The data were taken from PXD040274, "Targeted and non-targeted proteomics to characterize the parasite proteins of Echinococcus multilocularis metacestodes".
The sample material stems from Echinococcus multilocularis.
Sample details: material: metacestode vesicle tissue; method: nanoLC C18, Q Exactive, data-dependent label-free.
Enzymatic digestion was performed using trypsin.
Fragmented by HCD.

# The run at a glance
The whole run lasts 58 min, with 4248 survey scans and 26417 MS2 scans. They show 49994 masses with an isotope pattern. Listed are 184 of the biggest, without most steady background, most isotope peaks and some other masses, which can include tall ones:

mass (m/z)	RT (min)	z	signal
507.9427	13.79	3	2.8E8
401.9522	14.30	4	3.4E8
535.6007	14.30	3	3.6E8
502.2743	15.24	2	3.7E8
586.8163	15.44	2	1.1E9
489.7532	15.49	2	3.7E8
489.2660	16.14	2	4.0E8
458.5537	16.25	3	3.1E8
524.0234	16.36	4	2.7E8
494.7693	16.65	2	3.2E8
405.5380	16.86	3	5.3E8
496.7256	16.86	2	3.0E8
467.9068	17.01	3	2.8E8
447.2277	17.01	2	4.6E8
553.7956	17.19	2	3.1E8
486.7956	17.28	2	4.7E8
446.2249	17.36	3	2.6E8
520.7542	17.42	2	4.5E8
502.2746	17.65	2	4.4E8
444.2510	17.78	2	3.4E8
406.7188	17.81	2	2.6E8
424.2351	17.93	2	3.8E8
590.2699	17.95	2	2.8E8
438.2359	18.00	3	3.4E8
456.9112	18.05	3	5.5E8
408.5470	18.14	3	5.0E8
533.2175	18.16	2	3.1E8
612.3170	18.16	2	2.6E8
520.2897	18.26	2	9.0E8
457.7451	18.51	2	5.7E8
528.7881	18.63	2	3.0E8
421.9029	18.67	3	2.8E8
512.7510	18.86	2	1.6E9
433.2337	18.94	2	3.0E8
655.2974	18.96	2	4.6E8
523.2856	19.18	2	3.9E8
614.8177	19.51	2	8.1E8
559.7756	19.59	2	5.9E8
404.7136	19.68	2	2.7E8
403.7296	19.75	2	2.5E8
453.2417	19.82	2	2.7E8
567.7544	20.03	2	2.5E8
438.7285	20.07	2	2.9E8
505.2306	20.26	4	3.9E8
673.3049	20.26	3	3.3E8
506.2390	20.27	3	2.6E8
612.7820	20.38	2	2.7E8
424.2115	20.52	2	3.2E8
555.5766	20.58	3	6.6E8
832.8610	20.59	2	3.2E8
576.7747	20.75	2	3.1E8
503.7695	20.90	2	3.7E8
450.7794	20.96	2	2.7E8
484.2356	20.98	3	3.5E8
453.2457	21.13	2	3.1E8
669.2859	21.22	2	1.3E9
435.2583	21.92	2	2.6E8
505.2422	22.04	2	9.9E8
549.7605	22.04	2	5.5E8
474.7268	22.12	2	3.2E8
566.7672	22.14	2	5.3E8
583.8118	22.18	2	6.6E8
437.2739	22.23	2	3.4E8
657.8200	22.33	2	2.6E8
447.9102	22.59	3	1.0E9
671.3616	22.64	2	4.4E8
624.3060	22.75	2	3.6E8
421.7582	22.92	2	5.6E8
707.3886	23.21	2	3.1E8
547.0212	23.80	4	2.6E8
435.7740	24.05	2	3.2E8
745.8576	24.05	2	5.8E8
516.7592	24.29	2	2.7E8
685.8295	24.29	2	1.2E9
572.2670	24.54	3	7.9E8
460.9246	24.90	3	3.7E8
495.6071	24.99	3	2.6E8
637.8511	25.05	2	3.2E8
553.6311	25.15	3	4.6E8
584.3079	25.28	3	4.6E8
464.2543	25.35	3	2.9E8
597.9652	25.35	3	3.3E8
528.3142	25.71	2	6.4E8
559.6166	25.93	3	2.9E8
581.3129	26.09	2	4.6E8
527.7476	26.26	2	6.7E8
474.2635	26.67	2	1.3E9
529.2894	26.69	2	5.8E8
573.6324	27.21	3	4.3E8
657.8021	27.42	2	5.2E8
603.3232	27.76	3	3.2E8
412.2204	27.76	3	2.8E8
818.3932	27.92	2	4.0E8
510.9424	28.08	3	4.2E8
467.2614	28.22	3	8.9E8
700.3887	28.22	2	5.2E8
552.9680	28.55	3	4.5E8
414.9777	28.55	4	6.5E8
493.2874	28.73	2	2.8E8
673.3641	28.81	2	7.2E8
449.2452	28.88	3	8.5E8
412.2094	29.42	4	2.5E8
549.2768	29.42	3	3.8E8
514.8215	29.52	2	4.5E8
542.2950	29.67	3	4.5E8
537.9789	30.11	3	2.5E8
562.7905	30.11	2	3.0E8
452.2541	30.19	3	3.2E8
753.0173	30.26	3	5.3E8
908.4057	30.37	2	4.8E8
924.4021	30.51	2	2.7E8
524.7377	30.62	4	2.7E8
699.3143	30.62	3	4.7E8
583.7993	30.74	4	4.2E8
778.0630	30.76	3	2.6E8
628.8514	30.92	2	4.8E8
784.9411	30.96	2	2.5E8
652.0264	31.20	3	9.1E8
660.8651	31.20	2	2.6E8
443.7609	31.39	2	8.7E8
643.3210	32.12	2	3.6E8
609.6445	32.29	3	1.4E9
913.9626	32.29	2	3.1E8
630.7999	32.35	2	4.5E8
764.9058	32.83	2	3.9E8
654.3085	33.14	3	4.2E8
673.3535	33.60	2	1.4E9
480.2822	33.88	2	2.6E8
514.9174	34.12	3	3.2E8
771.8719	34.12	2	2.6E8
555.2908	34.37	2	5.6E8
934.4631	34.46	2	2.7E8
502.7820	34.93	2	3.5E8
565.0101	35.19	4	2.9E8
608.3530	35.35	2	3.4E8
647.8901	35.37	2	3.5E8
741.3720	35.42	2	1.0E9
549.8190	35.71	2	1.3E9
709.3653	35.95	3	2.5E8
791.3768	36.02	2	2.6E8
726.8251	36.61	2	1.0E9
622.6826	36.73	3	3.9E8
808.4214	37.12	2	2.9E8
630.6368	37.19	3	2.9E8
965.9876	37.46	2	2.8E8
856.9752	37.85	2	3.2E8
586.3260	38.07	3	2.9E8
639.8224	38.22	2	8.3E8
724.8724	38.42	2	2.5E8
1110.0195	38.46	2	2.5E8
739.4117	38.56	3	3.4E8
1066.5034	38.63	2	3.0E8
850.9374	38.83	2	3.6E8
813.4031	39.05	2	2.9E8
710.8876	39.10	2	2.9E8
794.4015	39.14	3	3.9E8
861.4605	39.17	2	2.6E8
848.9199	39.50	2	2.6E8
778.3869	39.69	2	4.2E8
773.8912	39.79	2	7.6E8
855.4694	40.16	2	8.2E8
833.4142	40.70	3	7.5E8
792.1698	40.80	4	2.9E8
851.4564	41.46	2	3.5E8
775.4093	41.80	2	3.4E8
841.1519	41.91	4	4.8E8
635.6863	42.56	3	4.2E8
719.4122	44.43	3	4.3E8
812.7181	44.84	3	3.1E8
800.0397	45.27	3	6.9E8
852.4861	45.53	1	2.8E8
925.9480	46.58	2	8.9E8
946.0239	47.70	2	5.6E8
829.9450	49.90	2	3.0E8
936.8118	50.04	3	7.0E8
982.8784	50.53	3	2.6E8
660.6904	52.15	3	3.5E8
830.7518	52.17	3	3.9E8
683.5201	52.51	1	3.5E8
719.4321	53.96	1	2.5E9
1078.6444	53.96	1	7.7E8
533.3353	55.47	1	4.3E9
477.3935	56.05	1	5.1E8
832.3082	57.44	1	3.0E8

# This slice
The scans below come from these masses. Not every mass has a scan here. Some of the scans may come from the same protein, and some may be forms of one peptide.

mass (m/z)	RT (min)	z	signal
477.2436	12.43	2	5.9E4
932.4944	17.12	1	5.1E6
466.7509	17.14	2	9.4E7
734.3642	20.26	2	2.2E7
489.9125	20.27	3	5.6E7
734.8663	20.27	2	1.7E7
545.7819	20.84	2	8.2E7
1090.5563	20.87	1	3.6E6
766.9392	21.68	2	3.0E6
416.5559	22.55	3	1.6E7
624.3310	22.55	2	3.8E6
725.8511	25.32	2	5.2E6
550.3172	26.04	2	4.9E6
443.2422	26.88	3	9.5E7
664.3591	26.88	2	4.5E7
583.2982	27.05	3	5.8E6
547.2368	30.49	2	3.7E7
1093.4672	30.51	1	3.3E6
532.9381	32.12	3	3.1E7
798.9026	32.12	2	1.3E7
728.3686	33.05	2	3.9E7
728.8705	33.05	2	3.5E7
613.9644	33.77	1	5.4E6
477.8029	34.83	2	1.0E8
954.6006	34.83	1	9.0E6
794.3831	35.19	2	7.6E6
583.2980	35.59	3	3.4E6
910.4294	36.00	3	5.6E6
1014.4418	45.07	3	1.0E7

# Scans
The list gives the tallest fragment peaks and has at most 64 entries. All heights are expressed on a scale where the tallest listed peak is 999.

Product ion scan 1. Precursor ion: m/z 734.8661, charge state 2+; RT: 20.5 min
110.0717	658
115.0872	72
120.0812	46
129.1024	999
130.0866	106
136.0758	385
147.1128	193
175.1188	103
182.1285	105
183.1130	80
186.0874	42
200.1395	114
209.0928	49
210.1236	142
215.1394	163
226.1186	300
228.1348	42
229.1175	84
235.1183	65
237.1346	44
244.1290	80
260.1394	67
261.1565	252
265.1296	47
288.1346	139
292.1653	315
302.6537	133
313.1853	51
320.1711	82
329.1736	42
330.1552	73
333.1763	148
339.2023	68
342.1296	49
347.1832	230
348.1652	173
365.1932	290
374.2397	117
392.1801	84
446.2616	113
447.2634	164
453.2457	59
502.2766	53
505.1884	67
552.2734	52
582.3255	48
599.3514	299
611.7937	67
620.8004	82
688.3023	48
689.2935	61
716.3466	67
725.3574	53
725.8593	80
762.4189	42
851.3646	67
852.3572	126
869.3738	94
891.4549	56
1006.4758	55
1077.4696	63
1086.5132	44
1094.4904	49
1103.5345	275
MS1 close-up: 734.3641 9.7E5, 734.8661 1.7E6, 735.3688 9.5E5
Fragment ions: 110.0717 [imm H], 129.1024 [y1-H2O], 130.0866 [y1-NH3], 136.0758 [imm Y], 147.1128 [y1], 200.1395 [a2], 210.1236 [b2-H2O], 226.1186 [int PQ], 228.1348 [b2], 235.1183 [int HP], 237.1346 [int VH], 244.1290 [y2-NH3], 261.1565 [y2], 339.2023 [int PQL], 342.1296 [int PDE], 347.1832 [b3-H2O], 348.1652 [b3-NH3], 365.1932 [b3], 374.2397 [y3], 453.2457 [int PQLN], 552.2734 [y9^2+], 582.3255 [y5-NH3], 599.3514 [y5], 611.7937 [y10-H2O^2+], 620.8004 [y10^2+], 688.3023 [b6-H2O], 689.2935 [b6-NH3], 725.3574 [p-H2O^2+], 725.8593 [p-NH3^2+], 762.4189 [y6], 851.3646 [b7-H2O], 852.3572 [b7-NH3], 869.3738 [b7], 891.4549 [y7], 1006.4758 [y8], 1077.4696 [b9-NH3], 1086.5132 [y9-NH3], 1094.4904 [b9], 1103.5345 [y9]
Shortlist:
* QVHPDEYPQLNK as its M+1 isotope: confident

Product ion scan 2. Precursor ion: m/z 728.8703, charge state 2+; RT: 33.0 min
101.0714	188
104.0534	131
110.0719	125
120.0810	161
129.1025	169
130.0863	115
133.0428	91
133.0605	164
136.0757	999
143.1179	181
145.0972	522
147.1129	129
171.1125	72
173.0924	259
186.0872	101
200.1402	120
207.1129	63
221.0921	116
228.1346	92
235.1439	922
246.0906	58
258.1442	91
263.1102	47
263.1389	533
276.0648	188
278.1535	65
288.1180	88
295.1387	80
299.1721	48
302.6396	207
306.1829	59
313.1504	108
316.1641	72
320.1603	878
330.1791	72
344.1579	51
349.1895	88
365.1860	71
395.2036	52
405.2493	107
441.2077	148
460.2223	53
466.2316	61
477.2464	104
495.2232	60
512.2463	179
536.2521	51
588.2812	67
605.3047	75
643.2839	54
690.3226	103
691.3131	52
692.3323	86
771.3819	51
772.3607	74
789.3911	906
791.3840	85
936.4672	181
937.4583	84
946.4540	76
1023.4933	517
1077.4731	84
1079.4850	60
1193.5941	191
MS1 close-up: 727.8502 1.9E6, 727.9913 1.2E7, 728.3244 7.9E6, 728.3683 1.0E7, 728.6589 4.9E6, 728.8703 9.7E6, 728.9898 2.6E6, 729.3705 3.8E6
Fragment ions: 101.0714 [imm Q], 104.0534 [imm M], 120.0810 [imm F], 129.1025 [y1-H2O], 130.0863 [y1-NH3], 136.0757 [imm Y], 143.1179 [int GI-CO], 147.1129 [y1], 171.1125 [int GI], 221.0921 [int YG], 235.1439 [a2], 258.1442 [int GIS], 263.1389 [b2], 278.1535 [y2], 295.1387 [int PSQ-H2O], 313.1504 [int PSQ], 320.1603 [b3], 344.1579 [int SQQ], 349.1895 [y3], 395.2036 [y7^2+], 441.2077 [int PSQQ], 460.2223 [y4-NH3], 477.2464 [y4], 512.2463 [y9^2+], 588.2812 [y5-NH3], 605.3047 [y5], 643.2839 [int PSQQAM], 692.3323 [y6], 771.3819 [y7-H2O], 772.3607 [y7-NH3], 789.3911 [y7], 936.4672 [y8], 1023.4933 [y9], 1193.5941 [y11]
Shortlist:
* VYGISFPSQQAMK as its M+1 isotope: confident

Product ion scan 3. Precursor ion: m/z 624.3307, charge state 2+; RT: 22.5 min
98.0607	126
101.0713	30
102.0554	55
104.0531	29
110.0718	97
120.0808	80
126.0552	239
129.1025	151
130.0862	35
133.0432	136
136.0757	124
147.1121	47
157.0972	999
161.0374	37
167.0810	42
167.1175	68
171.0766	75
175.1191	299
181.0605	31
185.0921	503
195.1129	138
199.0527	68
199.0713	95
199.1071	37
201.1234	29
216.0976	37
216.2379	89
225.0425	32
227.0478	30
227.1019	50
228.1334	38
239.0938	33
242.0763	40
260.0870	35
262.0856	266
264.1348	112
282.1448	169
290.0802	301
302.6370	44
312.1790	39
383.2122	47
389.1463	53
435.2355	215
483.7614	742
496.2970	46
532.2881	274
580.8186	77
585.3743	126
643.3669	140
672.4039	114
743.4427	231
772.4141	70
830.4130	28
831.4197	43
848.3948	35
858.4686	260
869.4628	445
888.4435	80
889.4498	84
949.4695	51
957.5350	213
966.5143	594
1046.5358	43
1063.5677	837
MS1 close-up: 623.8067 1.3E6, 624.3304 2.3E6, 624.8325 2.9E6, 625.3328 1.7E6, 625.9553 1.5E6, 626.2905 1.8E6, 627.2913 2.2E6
Fragment ions: 102.0554 [imm E], 110.0718 [imm H], 120.0808 [imm F], 157.0972 [a2], 167.0810 [b2-H2O], 167.1175 [int PP-CO], 175.1191 [y1], 185.0921 [b2], 195.1129 [int PP], 199.1071 [int PE-CO], 227.1019 [int PE], 264.1348 [b3-H2O], 282.1448 [b3], 312.1790 [y2], 383.2122 [y3], 435.2355 [y7^2+], 483.7614 [y8^2+], 496.2970 [y4], 532.2881 [y9^2+], 580.8186 [y10^2+], 643.3669 [y5], 772.4141 [y6], 869.4628 [y7], 966.5143 [y8], 1046.5358 [y9-NH3], 1063.5677 [y9]
Shortlist:
* SPPPPEFIAHR: confident

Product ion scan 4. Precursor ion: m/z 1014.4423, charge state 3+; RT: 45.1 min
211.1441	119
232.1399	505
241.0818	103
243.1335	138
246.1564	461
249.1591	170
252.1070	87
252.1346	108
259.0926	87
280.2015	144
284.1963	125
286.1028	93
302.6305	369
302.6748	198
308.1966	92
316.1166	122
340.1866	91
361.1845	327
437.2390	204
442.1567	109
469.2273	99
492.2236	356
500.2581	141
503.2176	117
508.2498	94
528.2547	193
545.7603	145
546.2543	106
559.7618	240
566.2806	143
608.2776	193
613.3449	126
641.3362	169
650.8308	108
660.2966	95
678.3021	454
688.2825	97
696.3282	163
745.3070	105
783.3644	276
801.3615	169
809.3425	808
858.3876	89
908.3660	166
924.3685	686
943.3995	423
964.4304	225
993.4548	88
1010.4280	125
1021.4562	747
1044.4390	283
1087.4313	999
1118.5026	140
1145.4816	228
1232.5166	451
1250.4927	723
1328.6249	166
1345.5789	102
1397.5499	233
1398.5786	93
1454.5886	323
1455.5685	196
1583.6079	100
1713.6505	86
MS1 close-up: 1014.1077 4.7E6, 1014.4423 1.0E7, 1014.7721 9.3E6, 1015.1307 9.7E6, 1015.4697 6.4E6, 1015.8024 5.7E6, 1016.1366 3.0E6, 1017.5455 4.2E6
Fragment ions: 211.1441 [int PI], 232.1399 [y2], 241.0818 [int EE-H2O], 243.1335 [int IE], 249.1591 [a2], 252.1070 [int GGH], 252.1346 [int GPP], 259.0926 [int EE], 308.1966 [int PPI], 340.1866 [int PIE], 361.1845 [y3], 437.2390 [int PPIE], 442.1567 [int YYD], 469.2273 [int PIEE], 492.2236 [y4], 500.2581 [a5], 528.2547 [b5], 559.7618 [b10^2+], 566.2806 [int PPIEE], 608.2776 [b11^2+], 613.3449 [a6], 641.3362 [b6], 660.2966 [y5-H2O], 678.3021 [y5], 783.3644 [b7-H2O], 801.3615 [b7], 809.3425 [y6], 924.3685 [y7], 964.4304 [b8], 993.4548 [a9], 1010.4280 [y16^2+], 1021.4562 [b9], 1087.4313 [y8], 1118.5026 [b10], 1250.4927 [y9], 1328.6249 [b12], 1345.5789 [y22-NH3^2+], 1397.5499 [y10], 1454.5886 [y11], 1583.6079 [y12]
Shortlist:
* LYGGHLC[Carbamidomethyl]YGPPIEEGFYYDMWMEGR as its M+1 isotope: confident

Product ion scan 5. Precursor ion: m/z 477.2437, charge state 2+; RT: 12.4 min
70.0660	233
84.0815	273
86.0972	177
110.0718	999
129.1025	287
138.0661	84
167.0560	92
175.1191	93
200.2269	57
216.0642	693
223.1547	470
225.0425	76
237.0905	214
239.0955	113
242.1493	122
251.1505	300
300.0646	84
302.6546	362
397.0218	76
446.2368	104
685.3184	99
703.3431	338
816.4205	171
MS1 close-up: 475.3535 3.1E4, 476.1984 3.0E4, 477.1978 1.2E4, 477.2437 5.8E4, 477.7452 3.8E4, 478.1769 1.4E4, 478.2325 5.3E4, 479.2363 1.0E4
Fragment ions: 86.0972 [imm L/I], 110.0718 [imm H], 175.1191 [y1], 223.1547 [a2], 242.1493 [int LQ], 251.1505 [b2], 446.2368 [y4], 703.3431 [y6], 816.4205 [y7]
Shortlist:
* HLQEEAAR: confident

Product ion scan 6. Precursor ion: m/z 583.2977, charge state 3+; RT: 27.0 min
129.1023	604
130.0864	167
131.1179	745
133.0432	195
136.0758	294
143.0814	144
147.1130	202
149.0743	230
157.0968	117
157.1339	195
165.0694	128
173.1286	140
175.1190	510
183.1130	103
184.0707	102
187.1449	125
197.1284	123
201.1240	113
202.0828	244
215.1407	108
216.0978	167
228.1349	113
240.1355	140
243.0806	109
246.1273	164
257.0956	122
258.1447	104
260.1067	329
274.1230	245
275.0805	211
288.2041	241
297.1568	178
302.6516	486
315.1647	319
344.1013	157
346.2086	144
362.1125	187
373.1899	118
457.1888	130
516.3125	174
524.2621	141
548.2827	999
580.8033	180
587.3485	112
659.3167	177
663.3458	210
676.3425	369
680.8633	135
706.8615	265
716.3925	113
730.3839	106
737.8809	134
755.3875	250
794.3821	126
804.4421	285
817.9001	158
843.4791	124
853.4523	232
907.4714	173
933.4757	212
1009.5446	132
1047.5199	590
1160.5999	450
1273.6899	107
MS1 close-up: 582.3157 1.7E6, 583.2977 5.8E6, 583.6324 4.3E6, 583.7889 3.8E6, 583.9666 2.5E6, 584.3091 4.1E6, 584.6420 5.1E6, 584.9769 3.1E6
Fragment ions: 133.0432 [imm C(cam)], 175.1190 [y1], 246.1273 [a2], 274.1230 [b2], 297.1568 [int NSI-H2O], 315.1647 [int NSI], 344.1013 [int C[Carbamidomethyl]NS-H2O], 362.1125 [int C[Carbamidomethyl]NS], 457.1888 [b4-H2O], 524.2621 [y8^2+], 548.2827 [y4], 580.8033 [y9^2+], 659.3167 [y5-NH3], 676.3425 [y5], 680.8633 [y11^2+], 737.8809 [y12^2+], 804.4421 [y6], 817.9001 [y13^2+], 933.4757 [y7], 1047.5199 [y8], 1160.5999 [y9], 1273.6899 [y10]
Shortlist:
* LC[Carbamidomethyl]NSIINEKQPFER: confident
Probably mixed in: MQLMM[Oxidation]GIAQK [z=2] - 147.1130 [y1], 260.1067 [b2], 346.2086 [y3], 373.1899 [b3], 516.3125 [y5], 663.3458 [y6], 907.4714 [y8]

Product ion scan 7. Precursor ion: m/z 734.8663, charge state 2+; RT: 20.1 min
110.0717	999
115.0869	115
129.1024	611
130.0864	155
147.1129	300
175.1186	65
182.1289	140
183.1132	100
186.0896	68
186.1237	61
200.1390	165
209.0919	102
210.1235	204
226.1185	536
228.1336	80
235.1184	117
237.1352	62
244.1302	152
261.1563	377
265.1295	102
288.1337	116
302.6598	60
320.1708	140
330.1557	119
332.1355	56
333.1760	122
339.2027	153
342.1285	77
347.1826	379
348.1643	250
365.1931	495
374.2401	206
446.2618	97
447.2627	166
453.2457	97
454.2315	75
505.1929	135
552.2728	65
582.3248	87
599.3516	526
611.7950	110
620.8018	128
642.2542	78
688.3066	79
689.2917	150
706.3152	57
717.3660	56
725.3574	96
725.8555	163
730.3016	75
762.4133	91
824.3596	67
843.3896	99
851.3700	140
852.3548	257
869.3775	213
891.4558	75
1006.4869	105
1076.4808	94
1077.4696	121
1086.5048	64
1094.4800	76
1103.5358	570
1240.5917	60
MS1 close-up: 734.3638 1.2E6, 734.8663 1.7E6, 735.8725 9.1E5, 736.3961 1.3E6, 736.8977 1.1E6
Fragment ions: 110.0717 [imm H], 129.1024 [y1-H2O], 130.0864 [y1-NH3], 147.1129 [y1], 200.1390 [a2], 210.1235 [b2-H2O], 226.1185 [int PQ], 228.1336 [b2], 235.1184 [int HP], 237.1352 [int VH], 244.1302 [y2-NH3], 261.1563 [y2], 339.2027 [int PQL], 342.1285 [int PDE], 347.1826 [b3-H2O], 348.1643 [b3-NH3], 365.1931 [b3], 374.2401 [y3], 453.2457 [int PQLN], 505.1929 [int PDEY], 552.2728 [y9^2+], 582.3248 [y5-NH3], 599.3516 [y5], 611.7950 [y10-H2O^2+], 620.8018 [y10^2+], 688.3066 [b6-H2O], 689.2917 [b6-NH3], 706.3152 [b6], 725.3574 [p-H2O^2+], 725.8555 [p-NH3^2+], 730.3016 [int PDEYPQ], 762.4133 [y6], 851.3700 [b7-H2O], 852.3548 [b7-NH3], 869.3775 [b7], 891.4558 [y7], 1006.4869 [y8], 1076.4808 [b9-H2O], 1077.4696 [b9-NH3], 1086.5048 [y9-NH3], 1094.4800 [b9], 1103.5358 [y9], 1240.5917 [y10]
Shortlist:
* QVHPDEYPQLNK as its M+1 isotope: confident

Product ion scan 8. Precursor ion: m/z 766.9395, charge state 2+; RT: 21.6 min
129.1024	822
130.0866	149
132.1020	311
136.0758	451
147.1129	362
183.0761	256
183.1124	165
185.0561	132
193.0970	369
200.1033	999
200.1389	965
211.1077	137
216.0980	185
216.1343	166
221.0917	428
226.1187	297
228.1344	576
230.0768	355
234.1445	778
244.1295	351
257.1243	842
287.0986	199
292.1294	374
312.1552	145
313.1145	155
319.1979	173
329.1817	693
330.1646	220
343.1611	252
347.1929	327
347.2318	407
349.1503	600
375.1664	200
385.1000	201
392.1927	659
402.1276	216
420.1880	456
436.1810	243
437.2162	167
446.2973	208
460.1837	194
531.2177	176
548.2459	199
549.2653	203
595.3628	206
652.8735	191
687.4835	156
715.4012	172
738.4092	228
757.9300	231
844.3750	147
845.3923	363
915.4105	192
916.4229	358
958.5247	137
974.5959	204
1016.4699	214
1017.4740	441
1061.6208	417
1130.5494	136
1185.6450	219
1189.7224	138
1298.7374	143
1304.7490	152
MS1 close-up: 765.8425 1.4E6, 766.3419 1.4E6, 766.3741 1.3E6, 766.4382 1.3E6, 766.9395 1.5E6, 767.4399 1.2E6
Fragment ions: 129.1024 [y1-H2O], 130.0866 [y1-NH3], 147.1129 [y1], 200.1389 [a2], 211.1077 [b2-NH3], 216.1343 [y2-H2O], 228.1344 [b2], 234.1445 [y2], 343.1611 [b3], 347.2318 [y3], 446.2973 [y4], 595.3628 [y11^2+], 652.8735 [y12^2+], 687.4835 [y6], 757.9300 [p-NH3^2+], 845.3923 [b8], 974.5959 [y9], 1061.6208 [y10], 1185.6450 [b11], 1189.7224 [y11], 1298.7374 [b12], 1304.7490 [y12]
Shortlist:
* NLDKSTADKLVISK as its M+1 isotope: confident

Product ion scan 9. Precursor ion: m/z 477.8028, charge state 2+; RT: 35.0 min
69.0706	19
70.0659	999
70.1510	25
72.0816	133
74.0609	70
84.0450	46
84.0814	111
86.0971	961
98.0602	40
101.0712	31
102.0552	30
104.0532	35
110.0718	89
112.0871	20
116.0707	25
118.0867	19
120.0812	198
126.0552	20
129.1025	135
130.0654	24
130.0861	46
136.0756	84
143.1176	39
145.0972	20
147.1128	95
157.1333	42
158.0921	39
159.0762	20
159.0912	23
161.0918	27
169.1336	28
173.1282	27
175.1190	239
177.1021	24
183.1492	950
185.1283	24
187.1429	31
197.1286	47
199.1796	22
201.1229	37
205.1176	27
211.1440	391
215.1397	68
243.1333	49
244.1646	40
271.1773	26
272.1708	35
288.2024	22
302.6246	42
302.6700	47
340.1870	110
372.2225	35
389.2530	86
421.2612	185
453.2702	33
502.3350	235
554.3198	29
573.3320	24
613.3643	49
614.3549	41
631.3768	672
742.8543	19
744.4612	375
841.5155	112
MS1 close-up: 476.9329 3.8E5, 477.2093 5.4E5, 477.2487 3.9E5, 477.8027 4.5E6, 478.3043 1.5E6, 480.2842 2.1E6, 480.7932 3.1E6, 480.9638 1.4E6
Fragment ions: 70.0659 [imm P], 74.0609 [imm T], 84.0450 [imm E-H2O], 86.0971 [imm L/I], 102.0552 [imm E], 112.0871 [imm R-NH3], 158.0921 [y1-NH3], 175.1190 [y1], 183.1492 [a2], 187.1429 [int IT-CO], 197.1286 [int IT-H2O], 211.1440 [b2], 215.1397 [int IT], 243.1333 [int IE], 271.1773 [y2-NH3], 288.2024 [y2], 340.1870 [int PIE], 372.2225 [y3-NH3], 389.2530 [y3], 421.2612 [y7^2+], 453.2702 [b4], 502.3350 [y4], 554.3198 [int PIEIT], 613.3643 [y5-H2O], 614.3549 [y5-NH3], 631.3768 [y5], 744.4612 [y6], 841.5155 [y7]
Shortlist:
* LPIEITLR: confident

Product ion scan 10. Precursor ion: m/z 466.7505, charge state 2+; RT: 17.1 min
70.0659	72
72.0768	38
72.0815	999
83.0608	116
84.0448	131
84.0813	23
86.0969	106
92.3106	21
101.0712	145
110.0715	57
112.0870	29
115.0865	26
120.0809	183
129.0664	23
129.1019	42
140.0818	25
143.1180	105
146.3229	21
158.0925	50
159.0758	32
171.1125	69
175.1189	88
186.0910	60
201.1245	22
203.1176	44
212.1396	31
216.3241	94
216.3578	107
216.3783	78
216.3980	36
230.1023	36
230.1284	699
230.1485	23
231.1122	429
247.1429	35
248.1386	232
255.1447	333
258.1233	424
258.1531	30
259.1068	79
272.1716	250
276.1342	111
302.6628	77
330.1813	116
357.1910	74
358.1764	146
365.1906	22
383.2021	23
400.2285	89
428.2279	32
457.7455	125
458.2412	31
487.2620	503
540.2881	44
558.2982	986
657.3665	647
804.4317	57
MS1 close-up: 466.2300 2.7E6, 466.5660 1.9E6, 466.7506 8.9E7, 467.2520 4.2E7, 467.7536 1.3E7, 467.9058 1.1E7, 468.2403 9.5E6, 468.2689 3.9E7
Fragment ions: 70.0659 [imm P], 72.0815 [imm V], 84.0448 [imm Q-NH3], 101.0712 [a1], 112.0870 [imm R-NH3], 120.0809 [imm F], 143.1180 [int VA-CO], 158.0925 [y1-NH3], 159.0758 [int AS], 171.1125 [int VA], 175.1189 [y1], 247.1429 [int FV], 248.1386 [a2], 255.1447 [y2-NH3], 258.1233 [b2-H2O], 259.1068 [b2-NH3], 272.1716 [y2], 276.1342 [b2], 357.1910 [b3-H2O], 358.1764 [b3-NH3], 383.2021 [y3-NH3], 400.2285 [y3], 428.2279 [b4-H2O], 457.7455 [p-H2O^2+], 458.2412 [p-NH3^2+], 487.2620 [y4], 540.2881 [y5-H2O], 558.2982 [y5], 657.3665 [y6], 804.4317 [y7]
Shortlist:
* QFVASQPR: confident

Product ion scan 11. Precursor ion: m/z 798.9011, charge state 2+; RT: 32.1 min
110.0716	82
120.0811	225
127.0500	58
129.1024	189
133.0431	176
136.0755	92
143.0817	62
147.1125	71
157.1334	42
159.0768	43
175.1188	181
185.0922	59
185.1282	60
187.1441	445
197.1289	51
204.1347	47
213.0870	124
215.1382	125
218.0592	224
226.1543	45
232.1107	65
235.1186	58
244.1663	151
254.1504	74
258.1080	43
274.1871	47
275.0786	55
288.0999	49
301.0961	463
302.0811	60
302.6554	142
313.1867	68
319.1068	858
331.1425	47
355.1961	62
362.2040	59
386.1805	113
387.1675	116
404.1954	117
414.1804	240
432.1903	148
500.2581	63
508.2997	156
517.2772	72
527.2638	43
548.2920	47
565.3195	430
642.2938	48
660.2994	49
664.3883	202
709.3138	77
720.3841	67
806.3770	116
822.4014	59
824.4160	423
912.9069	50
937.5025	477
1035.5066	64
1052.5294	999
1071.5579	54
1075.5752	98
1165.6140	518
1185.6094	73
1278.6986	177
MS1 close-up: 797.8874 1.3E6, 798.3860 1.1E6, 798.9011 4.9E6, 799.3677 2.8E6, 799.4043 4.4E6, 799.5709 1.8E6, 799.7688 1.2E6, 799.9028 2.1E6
Fragment ions: 110.0716 [imm H], 133.0431 [a1], 159.0768 [int GT], 175.1188 [y1], 187.1441 [int TL-CO], 197.1289 [int TL-H2O], 215.1382 [int TL], 218.0592 [b2], 235.1186 [int PH], 254.1504 [int VGP], 274.1871 [y2], 301.0961 [b3-H2O], 319.1068 [b3], 404.1954 [y7-NH3^2+], 414.1804 [b4-H2O], 432.1903 [b4], 508.2997 [y4], 527.2638 [b5-H2O], 548.2920 [y5-NH3], 565.3195 [y5], 642.2938 [b6-H2O], 660.2994 [b6], 664.3883 [y6], 824.4160 [y7], 937.5025 [y8], 1035.5066 [y9-NH3], 1052.5294 [y9], 1165.6140 [y10], 1278.6986 [y11]
Shortlist:
* C[Carbamidomethyl]GTLIDLC[Carbamidomethyl]VGPHVR: confident

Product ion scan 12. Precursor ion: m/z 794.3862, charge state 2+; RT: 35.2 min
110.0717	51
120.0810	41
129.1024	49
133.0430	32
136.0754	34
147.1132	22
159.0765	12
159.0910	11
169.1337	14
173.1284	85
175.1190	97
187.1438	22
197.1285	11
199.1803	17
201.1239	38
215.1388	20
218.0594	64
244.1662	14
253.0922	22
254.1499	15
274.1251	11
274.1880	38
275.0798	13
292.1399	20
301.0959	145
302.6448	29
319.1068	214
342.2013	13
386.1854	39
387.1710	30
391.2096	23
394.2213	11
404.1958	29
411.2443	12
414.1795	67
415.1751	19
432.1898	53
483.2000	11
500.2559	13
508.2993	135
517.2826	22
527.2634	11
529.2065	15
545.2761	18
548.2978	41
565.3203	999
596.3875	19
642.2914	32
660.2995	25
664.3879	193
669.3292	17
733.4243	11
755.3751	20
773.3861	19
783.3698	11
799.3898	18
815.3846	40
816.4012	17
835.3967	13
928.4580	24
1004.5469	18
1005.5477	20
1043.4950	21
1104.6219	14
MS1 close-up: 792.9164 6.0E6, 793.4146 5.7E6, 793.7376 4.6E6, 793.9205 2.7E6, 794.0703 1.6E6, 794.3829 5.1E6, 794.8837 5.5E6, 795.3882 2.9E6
Against scan 11, the neutral mass is about 9.03 Da lighter. Recurring here: scan 11's b3, b4, b6, y1, y2, y4, y5 and y6. Shifted by that mass: that scan's y7 to 815.3846, y8 to 928.4580, y9 to 1043.4950.
Fragment ions: 110.0717 [imm H], 133.0430 [a1], 159.0765 [int GT], 175.1190 [y1], 187.1438 [int TL-CO], 197.1285 [int TL-H2O], 215.1388 [int TL], 218.0594 [b2], 254.1499 [int VGP], 274.1880 [y2], 292.1399 [int GPH], 301.0959 [b3-H2O], 319.1068 [b3], 342.2013 [int LID], 391.2096 [int VGPH], 394.2213 [y3-NH3], 404.1958 [a4], 411.2443 [y3], 414.1795 [b4-H2O], 432.1898 [b4], 508.2993 [y4], 517.2826 [a5], 527.2634 [b5-H2O], 545.2761 [b5], 548.2978 [y5-NH3], 565.3203 [y5], 642.2914 [b6-H2O], 660.2995 [b6], 664.3879 [y6], 755.3751 [b7-H2O], 773.3861 [b7], 815.3846 [y7], 928.4580 [y8], 1043.4950 [y9]
Shortlist:
* C[Carbamidomethyl]GTLIDLC[Trioxidation]VGPHVR: probable

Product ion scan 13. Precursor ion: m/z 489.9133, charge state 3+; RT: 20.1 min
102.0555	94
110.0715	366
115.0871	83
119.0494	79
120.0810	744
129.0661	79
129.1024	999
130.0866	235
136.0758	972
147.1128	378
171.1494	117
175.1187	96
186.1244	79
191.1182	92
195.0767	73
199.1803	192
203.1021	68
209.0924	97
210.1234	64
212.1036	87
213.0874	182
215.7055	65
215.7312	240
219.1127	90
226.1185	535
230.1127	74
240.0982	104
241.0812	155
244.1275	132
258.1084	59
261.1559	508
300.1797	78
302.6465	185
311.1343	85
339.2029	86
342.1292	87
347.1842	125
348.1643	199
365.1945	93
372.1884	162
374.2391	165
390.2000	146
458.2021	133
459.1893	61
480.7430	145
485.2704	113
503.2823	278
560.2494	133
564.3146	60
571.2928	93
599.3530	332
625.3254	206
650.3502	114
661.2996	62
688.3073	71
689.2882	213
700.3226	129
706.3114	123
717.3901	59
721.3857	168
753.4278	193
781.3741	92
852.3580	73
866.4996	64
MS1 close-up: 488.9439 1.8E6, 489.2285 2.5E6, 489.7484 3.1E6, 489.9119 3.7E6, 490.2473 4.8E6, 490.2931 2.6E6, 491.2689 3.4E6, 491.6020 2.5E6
Fragment ions: 102.0555 [imm E], 110.0715 [imm H], 129.1024 [y1-H2O], 130.0866 [y1-NH3], 136.0758 [imm Y], 147.1128 [y1], 210.1234 [b2-H2O], 244.1275 [y2-NH3], 261.1559 [y2], 300.1797 [y5^2+], 339.2029 [int PQL], 342.1292 [int PDE], 347.1842 [b3-H2O], 348.1643 [b3-NH3], 365.1945 [b3], 374.2391 [y3], 485.2704 [y4-NH3], 560.2494 [b5-NH3], 599.3530 [y5], 688.3073 [b6-H2O], 689.2882 [b6-NH3], 706.3114 [b6], 852.3580 [b7-NH3]
Shortlist:
* QVHPDEYPQLNK: confident

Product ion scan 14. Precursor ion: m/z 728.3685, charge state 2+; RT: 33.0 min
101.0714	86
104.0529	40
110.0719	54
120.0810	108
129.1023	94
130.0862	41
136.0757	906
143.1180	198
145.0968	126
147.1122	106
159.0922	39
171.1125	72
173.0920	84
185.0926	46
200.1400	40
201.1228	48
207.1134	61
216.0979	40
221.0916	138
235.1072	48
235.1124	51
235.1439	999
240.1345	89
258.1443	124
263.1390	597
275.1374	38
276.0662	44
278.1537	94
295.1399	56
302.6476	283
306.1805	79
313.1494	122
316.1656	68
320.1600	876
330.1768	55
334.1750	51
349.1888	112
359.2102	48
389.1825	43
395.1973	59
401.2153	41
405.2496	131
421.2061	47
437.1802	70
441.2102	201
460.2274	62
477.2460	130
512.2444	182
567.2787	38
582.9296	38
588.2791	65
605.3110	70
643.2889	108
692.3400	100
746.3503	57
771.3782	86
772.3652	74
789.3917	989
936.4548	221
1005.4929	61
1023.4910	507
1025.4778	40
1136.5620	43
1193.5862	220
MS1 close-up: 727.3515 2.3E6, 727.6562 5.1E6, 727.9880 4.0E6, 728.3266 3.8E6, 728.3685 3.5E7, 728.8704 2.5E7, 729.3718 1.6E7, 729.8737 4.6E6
Fragment ions: 101.0714 [imm Q], 104.0529 [imm M], 120.0810 [imm F], 129.1023 [y1-H2O], 130.0862 [y1-NH3], 136.0757 [imm Y], 143.1180 [int GI-CO], 147.1122 [y1], 171.1125 [int GI], 185.0926 [int PS], 201.1228 [int IS], 207.1134 [int SF-CO], 216.0979 [int SQ], 221.0916 [int YG], 235.1072 [int SF], 235.1439 [a2], 240.1345 [int GIS-H2O], 258.1443 [int GIS], 263.1390 [b2], 278.1537 [y2], 295.1399 [int PSQ-H2O], 313.1494 [int PSQ], 320.1600 [b3], 334.1750 [int YGI], 349.1888 [y3], 395.1973 [y7^2+], 421.2061 [int YGIS], 441.2102 [int PSQQ], 460.2274 [y4-NH3], 477.2460 [y4], 512.2444 [y9^2+], 588.2791 [y5-NH3], 605.3110 [y5], 643.2889 [int PSQQAM], 692.3400 [y6], 771.3782 [y7-H2O], 772.3652 [y7-NH3], 789.3917 [y7], 936.4548 [y8], 1005.4929 [y9-H2O], 1023.4910 [y9], 1136.5620 [y10], 1193.5862 [y11]
Shortlist:
* VYGISFPSQQAMK: confident

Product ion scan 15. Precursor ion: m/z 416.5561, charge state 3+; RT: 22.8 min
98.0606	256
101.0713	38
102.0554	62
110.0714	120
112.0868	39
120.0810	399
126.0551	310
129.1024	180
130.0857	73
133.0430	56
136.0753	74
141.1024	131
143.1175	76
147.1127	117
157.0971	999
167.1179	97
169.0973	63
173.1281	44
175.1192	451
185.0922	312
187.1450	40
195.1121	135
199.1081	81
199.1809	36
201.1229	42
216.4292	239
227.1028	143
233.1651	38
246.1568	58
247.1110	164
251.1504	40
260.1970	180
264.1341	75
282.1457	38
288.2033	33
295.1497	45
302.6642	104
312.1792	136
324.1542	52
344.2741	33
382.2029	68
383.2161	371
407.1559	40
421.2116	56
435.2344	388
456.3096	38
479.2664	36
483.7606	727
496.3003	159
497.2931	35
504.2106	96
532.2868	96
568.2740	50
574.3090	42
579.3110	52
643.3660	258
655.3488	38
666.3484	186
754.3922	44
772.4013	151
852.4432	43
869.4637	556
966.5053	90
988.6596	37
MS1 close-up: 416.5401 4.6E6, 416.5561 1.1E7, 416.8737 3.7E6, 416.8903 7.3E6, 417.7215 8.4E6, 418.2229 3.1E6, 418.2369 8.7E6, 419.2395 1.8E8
Same neutral mass as scan 3, at another charge and at about the same time. Recurring here: scan 3's y4, y5, y6, y7, y7^2+, y8, y8^2+ and y9^2+.
Fragment ions: 102.0554 [imm E], 110.0714 [imm H], 112.0868 [imm R-NH3], 120.0810 [imm F], 157.0971 [a2], 167.1179 [int PP-CO], 175.1192 [y1], 185.0922 [b2], 195.1121 [int PP], 199.1081 [int PE-CO], 227.1028 [int PE], 264.1341 [b3-H2O], 282.1457 [b3], 295.1497 [y2-NH3], 312.1792 [y2], 324.1542 [int PPE], 383.2161 [y3], 421.2116 [int PPPE], 435.2344 [y7^2+], 479.2664 [y4-NH3], 483.7606 [y8^2+], 496.3003 [y4], 532.2868 [y9^2+], 568.2740 [int PPPEF], 643.3660 [y5], 655.3488 [int PPEFIA], 754.3922 [y6-H2O], 772.4013 [y6], 852.4432 [y7-NH3], 869.4637 [y7], 966.5053 [y8]
Shortlist:
* SPPPPEFIAHR: confident

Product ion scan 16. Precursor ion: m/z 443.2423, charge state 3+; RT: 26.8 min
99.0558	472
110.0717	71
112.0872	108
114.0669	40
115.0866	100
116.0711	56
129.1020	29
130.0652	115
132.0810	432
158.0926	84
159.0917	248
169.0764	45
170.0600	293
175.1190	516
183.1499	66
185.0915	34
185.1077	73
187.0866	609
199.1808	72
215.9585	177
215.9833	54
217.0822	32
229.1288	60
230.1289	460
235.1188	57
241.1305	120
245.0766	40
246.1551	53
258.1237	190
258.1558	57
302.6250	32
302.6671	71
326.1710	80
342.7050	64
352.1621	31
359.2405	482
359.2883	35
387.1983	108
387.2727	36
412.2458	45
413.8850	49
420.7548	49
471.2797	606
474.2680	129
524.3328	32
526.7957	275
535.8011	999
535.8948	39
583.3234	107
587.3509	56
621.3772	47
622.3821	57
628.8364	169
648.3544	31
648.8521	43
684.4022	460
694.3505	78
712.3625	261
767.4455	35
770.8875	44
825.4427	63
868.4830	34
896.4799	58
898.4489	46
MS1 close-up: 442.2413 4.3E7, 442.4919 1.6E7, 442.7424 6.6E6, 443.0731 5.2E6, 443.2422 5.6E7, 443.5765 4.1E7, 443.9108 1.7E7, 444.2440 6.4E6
Fragment ions: 112.0872 [imm R-NH3], 158.0926 [y1-NH3], 159.0917 [imm W], 175.1190 [y1], 229.1288 [y2-NH3], 230.1289 [a2], 246.1551 [y2], 258.1237 [b2], 258.1558 [int TR], 326.1710 [int PID], 342.7050 [y6^2+], 359.2405 [y3], 387.1983 [int ETR], 412.2458 [y7-NH3^2+], 420.7548 [y7^2+], 471.2797 [y8^2+], 474.2680 [y4], 526.7957 [y9-H2O^2+], 535.8011 [y9^2+], 587.3509 [y5], 628.8364 [y10^2+], 684.4022 [y6]
Shortlist:
* AWETRPIDIAR: confident

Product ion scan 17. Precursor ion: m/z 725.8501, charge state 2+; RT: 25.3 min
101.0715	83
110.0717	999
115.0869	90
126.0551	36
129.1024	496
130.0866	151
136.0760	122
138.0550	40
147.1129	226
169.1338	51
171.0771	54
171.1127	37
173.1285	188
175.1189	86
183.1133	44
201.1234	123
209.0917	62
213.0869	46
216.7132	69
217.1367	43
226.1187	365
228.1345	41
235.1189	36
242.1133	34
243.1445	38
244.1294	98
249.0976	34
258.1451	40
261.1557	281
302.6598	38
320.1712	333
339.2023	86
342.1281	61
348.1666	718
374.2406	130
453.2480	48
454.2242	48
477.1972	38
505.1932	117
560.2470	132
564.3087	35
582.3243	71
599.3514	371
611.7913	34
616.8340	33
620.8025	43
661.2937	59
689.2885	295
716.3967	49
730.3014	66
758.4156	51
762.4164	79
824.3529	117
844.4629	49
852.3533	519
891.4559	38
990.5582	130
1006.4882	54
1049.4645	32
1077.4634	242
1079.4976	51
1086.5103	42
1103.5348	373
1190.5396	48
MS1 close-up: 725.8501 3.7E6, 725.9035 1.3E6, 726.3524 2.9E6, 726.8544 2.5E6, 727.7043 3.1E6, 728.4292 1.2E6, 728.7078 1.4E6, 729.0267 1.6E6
Relative to scan 13, this peptide measures about 17.03 Da lighter. The peaks in common include scan 13's y1, y2, y3 and y5. Moved by the same mass: scan 13's b3 to 348.1666, b6 to 689.2885.
Fragment ions: 101.0715 [imm Q], 110.0717 [imm H], 129.1024 [y1-H2O], 130.0866 [y1-NH3], 136.0760 [imm Y], 147.1129 [y1], 183.1133 [a2], 213.0869 [int PD], 226.1187 [int PQ], 228.1345 [int LN], 235.1189 [int HP], 243.1445 [y2-H2O], 244.1294 [y2-NH3], 261.1557 [y2], 320.1712 [a3], 339.2023 [int PQL], 342.1281 [int PDE], 348.1666 [b3], 374.2406 [y3], 453.2480 [int PQLN], 505.1932 [int PDEY], 560.2470 [b5], 582.3243 [y5-NH3], 599.3514 [y5], 611.7913 [y10-H2O^2+], 620.8025 [y10^2+], 661.2937 [a6], 689.2885 [b6], 730.3014 [int PDEYPQ], 762.4164 [y6], 824.3529 [a7], 852.3533 [b7], 891.4559 [y7], 1006.4882 [y8], 1049.4645 [a9], 1077.4634 [b9], 1086.5103 [y9-NH3], 1103.5348 [y9], 1190.5396 [b10]
Shortlist:
* [Gln->pyro-Glu]-QVHPDEYPQLNK: confident

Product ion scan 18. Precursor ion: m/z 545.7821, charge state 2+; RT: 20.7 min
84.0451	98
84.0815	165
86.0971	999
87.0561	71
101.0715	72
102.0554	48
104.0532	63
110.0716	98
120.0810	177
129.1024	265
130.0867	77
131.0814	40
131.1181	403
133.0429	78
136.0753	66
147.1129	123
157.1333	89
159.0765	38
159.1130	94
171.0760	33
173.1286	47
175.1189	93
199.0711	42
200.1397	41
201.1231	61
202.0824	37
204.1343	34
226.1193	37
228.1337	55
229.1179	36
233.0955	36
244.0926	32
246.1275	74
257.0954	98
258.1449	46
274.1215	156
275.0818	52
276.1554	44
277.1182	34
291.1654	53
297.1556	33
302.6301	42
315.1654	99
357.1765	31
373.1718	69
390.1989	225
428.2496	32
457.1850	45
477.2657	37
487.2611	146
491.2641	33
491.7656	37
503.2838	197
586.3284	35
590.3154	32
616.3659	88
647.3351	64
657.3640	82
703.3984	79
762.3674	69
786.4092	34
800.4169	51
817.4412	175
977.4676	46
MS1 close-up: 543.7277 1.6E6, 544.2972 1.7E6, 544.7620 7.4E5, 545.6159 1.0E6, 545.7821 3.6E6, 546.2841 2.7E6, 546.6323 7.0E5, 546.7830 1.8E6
Compared with scan 6, this peptide measures about 657.32 Da lighter. The peaks in common include scan 6's b2. Shifted by that mass: that scan's y7 to 276.1554 (y2 here), y8 to 390.1989 (y3 here), y9 to 503.2838 (y4 here), y10 to 616.3659 (y5 here).
Fragment ions: 84.0451 [imm E-H2O], 84.0815 [imm K-NH3], 86.0971 [imm L/I], 87.0561 [imm N], 102.0554 [imm E], 129.1024 [y1-H2O], 130.0867 [y1-NH3], 133.0429 [imm C(cam)], 147.1129 [y1], 173.1286 [int SI-CO], 200.1397 [int IN-CO], 201.1231 [int SI], 202.0824 [int NS], 228.1337 [int IN], 244.0926 [int NE], 246.1275 [a2], 258.1449 [y2-H2O], 274.1215 [b2], 275.0818 [int C[Carbamidomethyl]N], 276.1554 [y2], 297.1556 [int NSI-H2O], 315.1654 [int NSI], 357.1765 [int INE], 373.1718 [y3-NH3], 390.1989 [y3], 428.2496 [int NSII], 457.1850 [b4-H2O], 503.2838 [y4], 616.3659 [y5], 703.3984 [y6], 800.4169 [y7-NH3], 817.4412 [y7], 977.4676 [y8]
Shortlist:
* LC[Carbamidomethyl]NSIINEK: confident
Probably mixed in: ASFEAVPSQR [z=2] - 159.0765 [b2], 175.1189 [y1], 487.2611 [y4], 586.3284 [y5], 657.3640 [y6], 786.4092 [y7]

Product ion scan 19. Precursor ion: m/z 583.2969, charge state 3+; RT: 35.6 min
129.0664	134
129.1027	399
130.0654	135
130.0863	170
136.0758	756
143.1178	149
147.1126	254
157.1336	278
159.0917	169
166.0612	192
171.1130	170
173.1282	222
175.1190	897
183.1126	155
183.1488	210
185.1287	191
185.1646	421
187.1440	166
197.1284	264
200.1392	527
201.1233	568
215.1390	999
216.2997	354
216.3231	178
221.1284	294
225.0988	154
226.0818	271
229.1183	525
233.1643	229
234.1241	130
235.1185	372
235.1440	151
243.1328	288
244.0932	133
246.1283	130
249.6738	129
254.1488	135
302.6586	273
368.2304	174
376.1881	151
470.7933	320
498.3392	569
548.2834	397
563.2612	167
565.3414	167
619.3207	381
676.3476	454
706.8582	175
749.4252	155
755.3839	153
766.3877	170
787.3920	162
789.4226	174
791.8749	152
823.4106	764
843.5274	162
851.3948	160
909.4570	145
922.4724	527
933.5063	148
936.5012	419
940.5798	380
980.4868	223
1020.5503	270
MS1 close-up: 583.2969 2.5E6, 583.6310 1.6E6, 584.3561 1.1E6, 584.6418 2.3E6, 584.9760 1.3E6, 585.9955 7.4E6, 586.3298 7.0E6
The same precursor as scan 6, but 9 min later. The peaks in common include that scan's y1, y4 and y5.
Fragment ions: 175.1190 [y1], 246.1283 [a2], 548.2834 [y4], 676.3476 [y5], 787.3920 [b13^2+]
Shortlist:
* LC[Carbamidomethyl]NSIINEKQPFER: possible

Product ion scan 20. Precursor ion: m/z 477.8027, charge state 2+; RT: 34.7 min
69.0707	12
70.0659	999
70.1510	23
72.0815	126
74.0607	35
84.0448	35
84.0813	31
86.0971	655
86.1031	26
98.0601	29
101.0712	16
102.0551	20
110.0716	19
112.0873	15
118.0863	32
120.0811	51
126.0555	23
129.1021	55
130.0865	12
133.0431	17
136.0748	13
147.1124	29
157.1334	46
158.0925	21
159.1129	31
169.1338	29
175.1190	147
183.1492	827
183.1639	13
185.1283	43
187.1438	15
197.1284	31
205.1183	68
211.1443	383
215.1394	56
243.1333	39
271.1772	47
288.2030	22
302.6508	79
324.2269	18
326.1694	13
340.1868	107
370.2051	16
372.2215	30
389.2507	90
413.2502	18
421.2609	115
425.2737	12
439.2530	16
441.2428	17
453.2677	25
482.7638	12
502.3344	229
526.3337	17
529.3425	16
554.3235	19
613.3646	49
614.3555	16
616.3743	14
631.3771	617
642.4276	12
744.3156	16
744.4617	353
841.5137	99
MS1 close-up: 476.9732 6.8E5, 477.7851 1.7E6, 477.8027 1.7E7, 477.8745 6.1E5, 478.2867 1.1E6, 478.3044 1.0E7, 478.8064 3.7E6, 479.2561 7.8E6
Same precursor as scan 9 and at about the same time. Recurring here: that scan's y1, y2, y3, y4, y5, y6, y7 and y7^2+.
Fragment ions: 70.0659 [imm P], 74.0607 [imm T], 84.0448 [imm E-H2O], 86.0971 [imm L/I], 102.0551 [imm E], 112.0873 [imm R-NH3], 158.0925 [y1-NH3], 175.1190 [y1], 183.1492 [a2], 187.1438 [int IT-CO], 197.1284 [int IT-H2O], 211.1443 [b2], 215.1394 [int IT], 243.1333 [int IE], 271.1772 [y2-NH3], 288.2030 [y2], 324.2269 [b3], 340.1868 [int PIE], 372.2215 [y3-NH3], 389.2507 [y3], 421.2609 [y7^2+], 425.2737 [a4], 453.2677 [b4], 502.3344 [y4], 613.3646 [y5-H2O], 614.3555 [y5-NH3], 631.3771 [y5], 744.4617 [y6], 841.5137 [y7]
Shortlist:
* LPIEITLR: confident

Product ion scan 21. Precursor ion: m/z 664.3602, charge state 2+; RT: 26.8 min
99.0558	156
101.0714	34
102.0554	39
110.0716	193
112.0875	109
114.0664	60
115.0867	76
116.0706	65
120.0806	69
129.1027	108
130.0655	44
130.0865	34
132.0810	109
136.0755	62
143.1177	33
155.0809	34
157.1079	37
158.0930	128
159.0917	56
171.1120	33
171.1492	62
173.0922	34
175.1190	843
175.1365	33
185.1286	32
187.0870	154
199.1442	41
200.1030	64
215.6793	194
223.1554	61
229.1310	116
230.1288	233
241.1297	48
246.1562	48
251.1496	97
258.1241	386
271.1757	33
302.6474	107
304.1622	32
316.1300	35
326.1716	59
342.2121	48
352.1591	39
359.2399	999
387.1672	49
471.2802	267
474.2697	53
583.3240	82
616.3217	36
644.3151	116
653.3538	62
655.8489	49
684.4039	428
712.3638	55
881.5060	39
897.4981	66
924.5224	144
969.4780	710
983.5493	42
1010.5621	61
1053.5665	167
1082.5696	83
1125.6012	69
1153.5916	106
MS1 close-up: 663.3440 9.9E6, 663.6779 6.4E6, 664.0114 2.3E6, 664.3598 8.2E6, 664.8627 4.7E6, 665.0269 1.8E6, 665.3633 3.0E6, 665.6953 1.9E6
Same neutral mass as scan 16, in a different charge state and at about the same time. Shared peaks include that scan's b2, y1, y2, y3, y4, y6 and y8^2+.
Fragment ions: 102.0554 [imm E], 112.0875 [imm R-NH3], 157.1079 [y1-H2O], 158.0930 [y1-NH3], 159.0917 [imm W], 175.1190 [y1], 185.1286 [int IA], 229.1310 [y2-NH3], 230.1288 [a2], 246.1562 [y2], 258.1241 [b2], 316.1300 [int WE], 326.1716 [int PID], 342.2121 [y3-NH3], 359.2399 [y3], 387.1672 [b3], 471.2802 [y8^2+], 474.2697 [y4], 616.3217 [a5], 644.3151 [b5], 655.8489 [p-NH3^2+], 684.4039 [y6], 924.5224 [y8-NH3], 969.4780 [b8], 1053.5665 [y9-NH3], 1082.5696 [b9], 1125.6012 [a10], 1153.5916 [b10]
Shortlist:
* AWETRPIDIAR: confident

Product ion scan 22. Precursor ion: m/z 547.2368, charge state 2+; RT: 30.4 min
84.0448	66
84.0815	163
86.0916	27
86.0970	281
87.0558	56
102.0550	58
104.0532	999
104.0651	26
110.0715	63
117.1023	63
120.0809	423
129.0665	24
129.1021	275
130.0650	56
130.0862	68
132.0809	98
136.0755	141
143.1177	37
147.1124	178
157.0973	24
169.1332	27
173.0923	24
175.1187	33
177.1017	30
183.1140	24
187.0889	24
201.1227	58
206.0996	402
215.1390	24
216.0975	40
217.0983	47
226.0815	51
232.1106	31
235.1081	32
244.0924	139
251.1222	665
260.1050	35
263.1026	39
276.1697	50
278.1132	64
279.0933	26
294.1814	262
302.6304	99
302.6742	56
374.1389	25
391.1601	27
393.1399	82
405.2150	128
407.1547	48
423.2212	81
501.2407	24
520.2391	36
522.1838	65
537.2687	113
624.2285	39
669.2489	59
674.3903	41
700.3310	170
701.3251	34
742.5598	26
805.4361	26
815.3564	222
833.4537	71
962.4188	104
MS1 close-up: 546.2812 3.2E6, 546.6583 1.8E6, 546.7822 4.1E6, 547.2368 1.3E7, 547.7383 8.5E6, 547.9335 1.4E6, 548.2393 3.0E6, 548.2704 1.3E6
Fragment ions: 84.0448 [imm E-H2O], 84.0815 [imm K-NH3], 87.0558 [imm N], 102.0550 [imm E], 104.0532 [imm M], 120.0809 [imm F], 129.1021 [y1-H2O], 130.0862 [y1-NH3], 136.0755 [imm Y], 147.1124 [y1], 216.0975 [int NE-CO], 226.0815 [int NE-H2O], 235.1081 [int FD-CO], 244.0924 [int NE], 251.1222 [a2], 263.1026 [int FD], 276.1697 [y2-H2O], 278.1132 [int YN], 294.1814 [y2], 391.1601 [int NEF], 393.1399 [int DYN], 405.2150 [y3-H2O], 407.1547 [int YNE], 423.2212 [y3], 520.2391 [y4-NH3], 522.1838 [int DYNE], 537.2687 [y4], 700.3310 [y5], 815.3564 [y6], 962.4188 [y7]
Shortlist:
* MFDYNEFK: confident

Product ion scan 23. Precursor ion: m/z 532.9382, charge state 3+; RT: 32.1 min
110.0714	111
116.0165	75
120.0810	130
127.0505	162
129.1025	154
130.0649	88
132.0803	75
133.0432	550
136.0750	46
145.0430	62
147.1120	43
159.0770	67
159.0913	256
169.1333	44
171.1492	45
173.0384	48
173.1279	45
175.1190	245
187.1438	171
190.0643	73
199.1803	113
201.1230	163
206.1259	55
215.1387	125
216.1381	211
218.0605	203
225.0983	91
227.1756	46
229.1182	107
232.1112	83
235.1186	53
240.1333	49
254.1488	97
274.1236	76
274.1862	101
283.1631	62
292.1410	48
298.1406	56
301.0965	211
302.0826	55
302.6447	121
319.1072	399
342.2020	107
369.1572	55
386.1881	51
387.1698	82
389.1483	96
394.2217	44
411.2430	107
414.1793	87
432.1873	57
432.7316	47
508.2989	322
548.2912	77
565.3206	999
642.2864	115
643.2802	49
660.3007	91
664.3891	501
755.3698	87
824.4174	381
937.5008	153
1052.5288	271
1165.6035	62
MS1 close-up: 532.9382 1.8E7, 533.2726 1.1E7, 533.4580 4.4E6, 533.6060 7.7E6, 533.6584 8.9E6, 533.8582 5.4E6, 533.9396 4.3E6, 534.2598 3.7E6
Same neutral mass as scan 11, in a different charge state and at about the same time. The peaks in common include that scan's y2, y4, y5, y6, y7, y8, y9 and y10.
Fragment ions: 110.0714 [imm H], 133.0432 [a1], 159.0770 [int GT], 175.1190 [y1], 187.1438 [int TL-CO], 190.0643 [a2], 199.1803 [int LI-CO], 201.1230 [int ID-CO], 206.1259 [y3^2+], 215.1387 [int TL], 218.0605 [b2], 227.1756 [int LI], 229.1182 [int ID], 235.1186 [int PH], 254.1488 [int VGP], 274.1236 [int LC[Carbamidomethyl]], 274.1862 [y2], 283.1631 [y5^2+], 292.1410 [int GPH], 301.0965 [b3-H2O], 319.1072 [b3], 342.2020 [int LID], 389.1483 [int DLC[Carbamidomethyl]], 394.2217 [y3-NH3], 411.2430 [y3], 414.1793 [b4-H2O], 432.1873 [b4], 508.2989 [y4], 548.2912 [y5-NH3], 565.3206 [y5], 642.2864 [b6-H2O], 660.3007 [b6], 664.3891 [y6], 755.3698 [b7-H2O], 824.4174 [y7], 937.5008 [y8], 1052.5288 [y9], 1165.6035 [y10]
Shortlist:
* C[Carbamidomethyl]GTLIDLC[Carbamidomethyl]VGPHVR: confident

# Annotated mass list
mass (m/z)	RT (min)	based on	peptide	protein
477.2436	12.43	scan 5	HLQEEAAR	threonine--tRNA ligase (A0A068Y0I8)
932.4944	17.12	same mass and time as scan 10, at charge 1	QFVASQPR	threonine--tRNA ligase (A0A068Y0I8)
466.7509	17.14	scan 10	QFVASQPR	threonine--tRNA ligase (A0A068Y0I8)
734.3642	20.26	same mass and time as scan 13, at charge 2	QVHPDEYPQLNK	threonine--tRNA ligase (A0A068Y0I8)
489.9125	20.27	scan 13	QVHPDEYPQLNK	threonine--tRNA ligase (A0A068Y0I8)
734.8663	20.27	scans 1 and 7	QVHPDEYPQLNK as its M+1 isotope	threonine--tRNA ligase (A0A068Y0I8)
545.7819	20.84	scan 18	LC[Carbamidomethyl]NSIINEK	threonine--tRNA ligase (A0A068Y0I8)
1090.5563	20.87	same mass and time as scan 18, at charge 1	LC[Carbamidomethyl]NSIINEK	threonine--tRNA ligase (A0A068Y0I8)
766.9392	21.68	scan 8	NLDKSTADKLVISK as its M+1 isotope	threonine--tRNA ligase (A0A068Y0I8)
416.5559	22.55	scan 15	SPPPPEFIAHR	threonine--tRNA ligase (A0A068Y0I8)
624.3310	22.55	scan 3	SPPPPEFIAHR	threonine--tRNA ligase (A0A068Y0I8)
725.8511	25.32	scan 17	[Gln->pyro-Glu]-QVHPDEYPQLNK	threonine--tRNA ligase (A0A068Y0I8)
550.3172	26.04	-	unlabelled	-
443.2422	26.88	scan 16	AWETRPIDIAR	threonine--tRNA ligase (A0A068Y0I8)
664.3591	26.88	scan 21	AWETRPIDIAR	threonine--tRNA ligase (A0A068Y0I8)
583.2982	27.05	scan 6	LC[Carbamidomethyl]NSIINEKQPFER	threonine--tRNA ligase (A0A068Y0I8)
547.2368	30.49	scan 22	MFDYNEFK	threonine--tRNA ligase (A0A068Y0I8)
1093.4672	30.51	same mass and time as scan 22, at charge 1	MFDYNEFK	threonine--tRNA ligase (A0A068Y0I8)
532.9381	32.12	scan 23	C[Carbamidomethyl]GTLIDLC[Carbamidomethyl]VGPHVR	threonine--tRNA ligase (A0A068Y0I8)
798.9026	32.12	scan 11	C[Carbamidomethyl]GTLIDLC[Carbamidomethyl]VGPHVR	threonine--tRNA ligase (A0A068Y0I8)
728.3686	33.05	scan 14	VYGISFPSQQAMK	threonine--tRNA ligase (A0A068Y0I8)
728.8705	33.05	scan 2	VYGISFPSQQAMK as its M+1 isotope	threonine--tRNA ligase (A0A068Y0I8)
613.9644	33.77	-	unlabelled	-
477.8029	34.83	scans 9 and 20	LPIEITLR	threonine--tRNA ligase (A0A068Y0I8)
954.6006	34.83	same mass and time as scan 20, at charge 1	LPIEITLR	threonine--tRNA ligase (A0A068Y0I8)
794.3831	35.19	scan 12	C[Carbamidomethyl]GTLIDLC[Trioxidation]VGPHVR	threonine--tRNA ligase (A0A068Y0I8)
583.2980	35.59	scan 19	LC[Carbamidomethyl]NSIINEKQPFER (uncertain)	threonine--tRNA ligase (A0A068Y0I8), if the peptide is right
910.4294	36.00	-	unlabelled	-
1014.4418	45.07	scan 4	LYGGHLC[Carbamidomethyl]YGPPIEEGFYYDMWMEGR as its M+1 isotope	threonine--tRNA ligase (A0A068Y0I8)

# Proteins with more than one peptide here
- Scans 1, 2, 3, 4, 5, 6, 7, 8, 9, 10, 11, 12, 13, 14, 15, 16, 17, 18, 20, 21, 22 and 23: 13 peptides of threonine--tRNA ligase (EmuJ_000375800, A0A068Y0I8). These scans cover residues 39-49, 62-77, 86-110, 157-207, 218-225, 243-256, 286-298 and 302-309 of its 720 residues. Scan 19 may belong here too.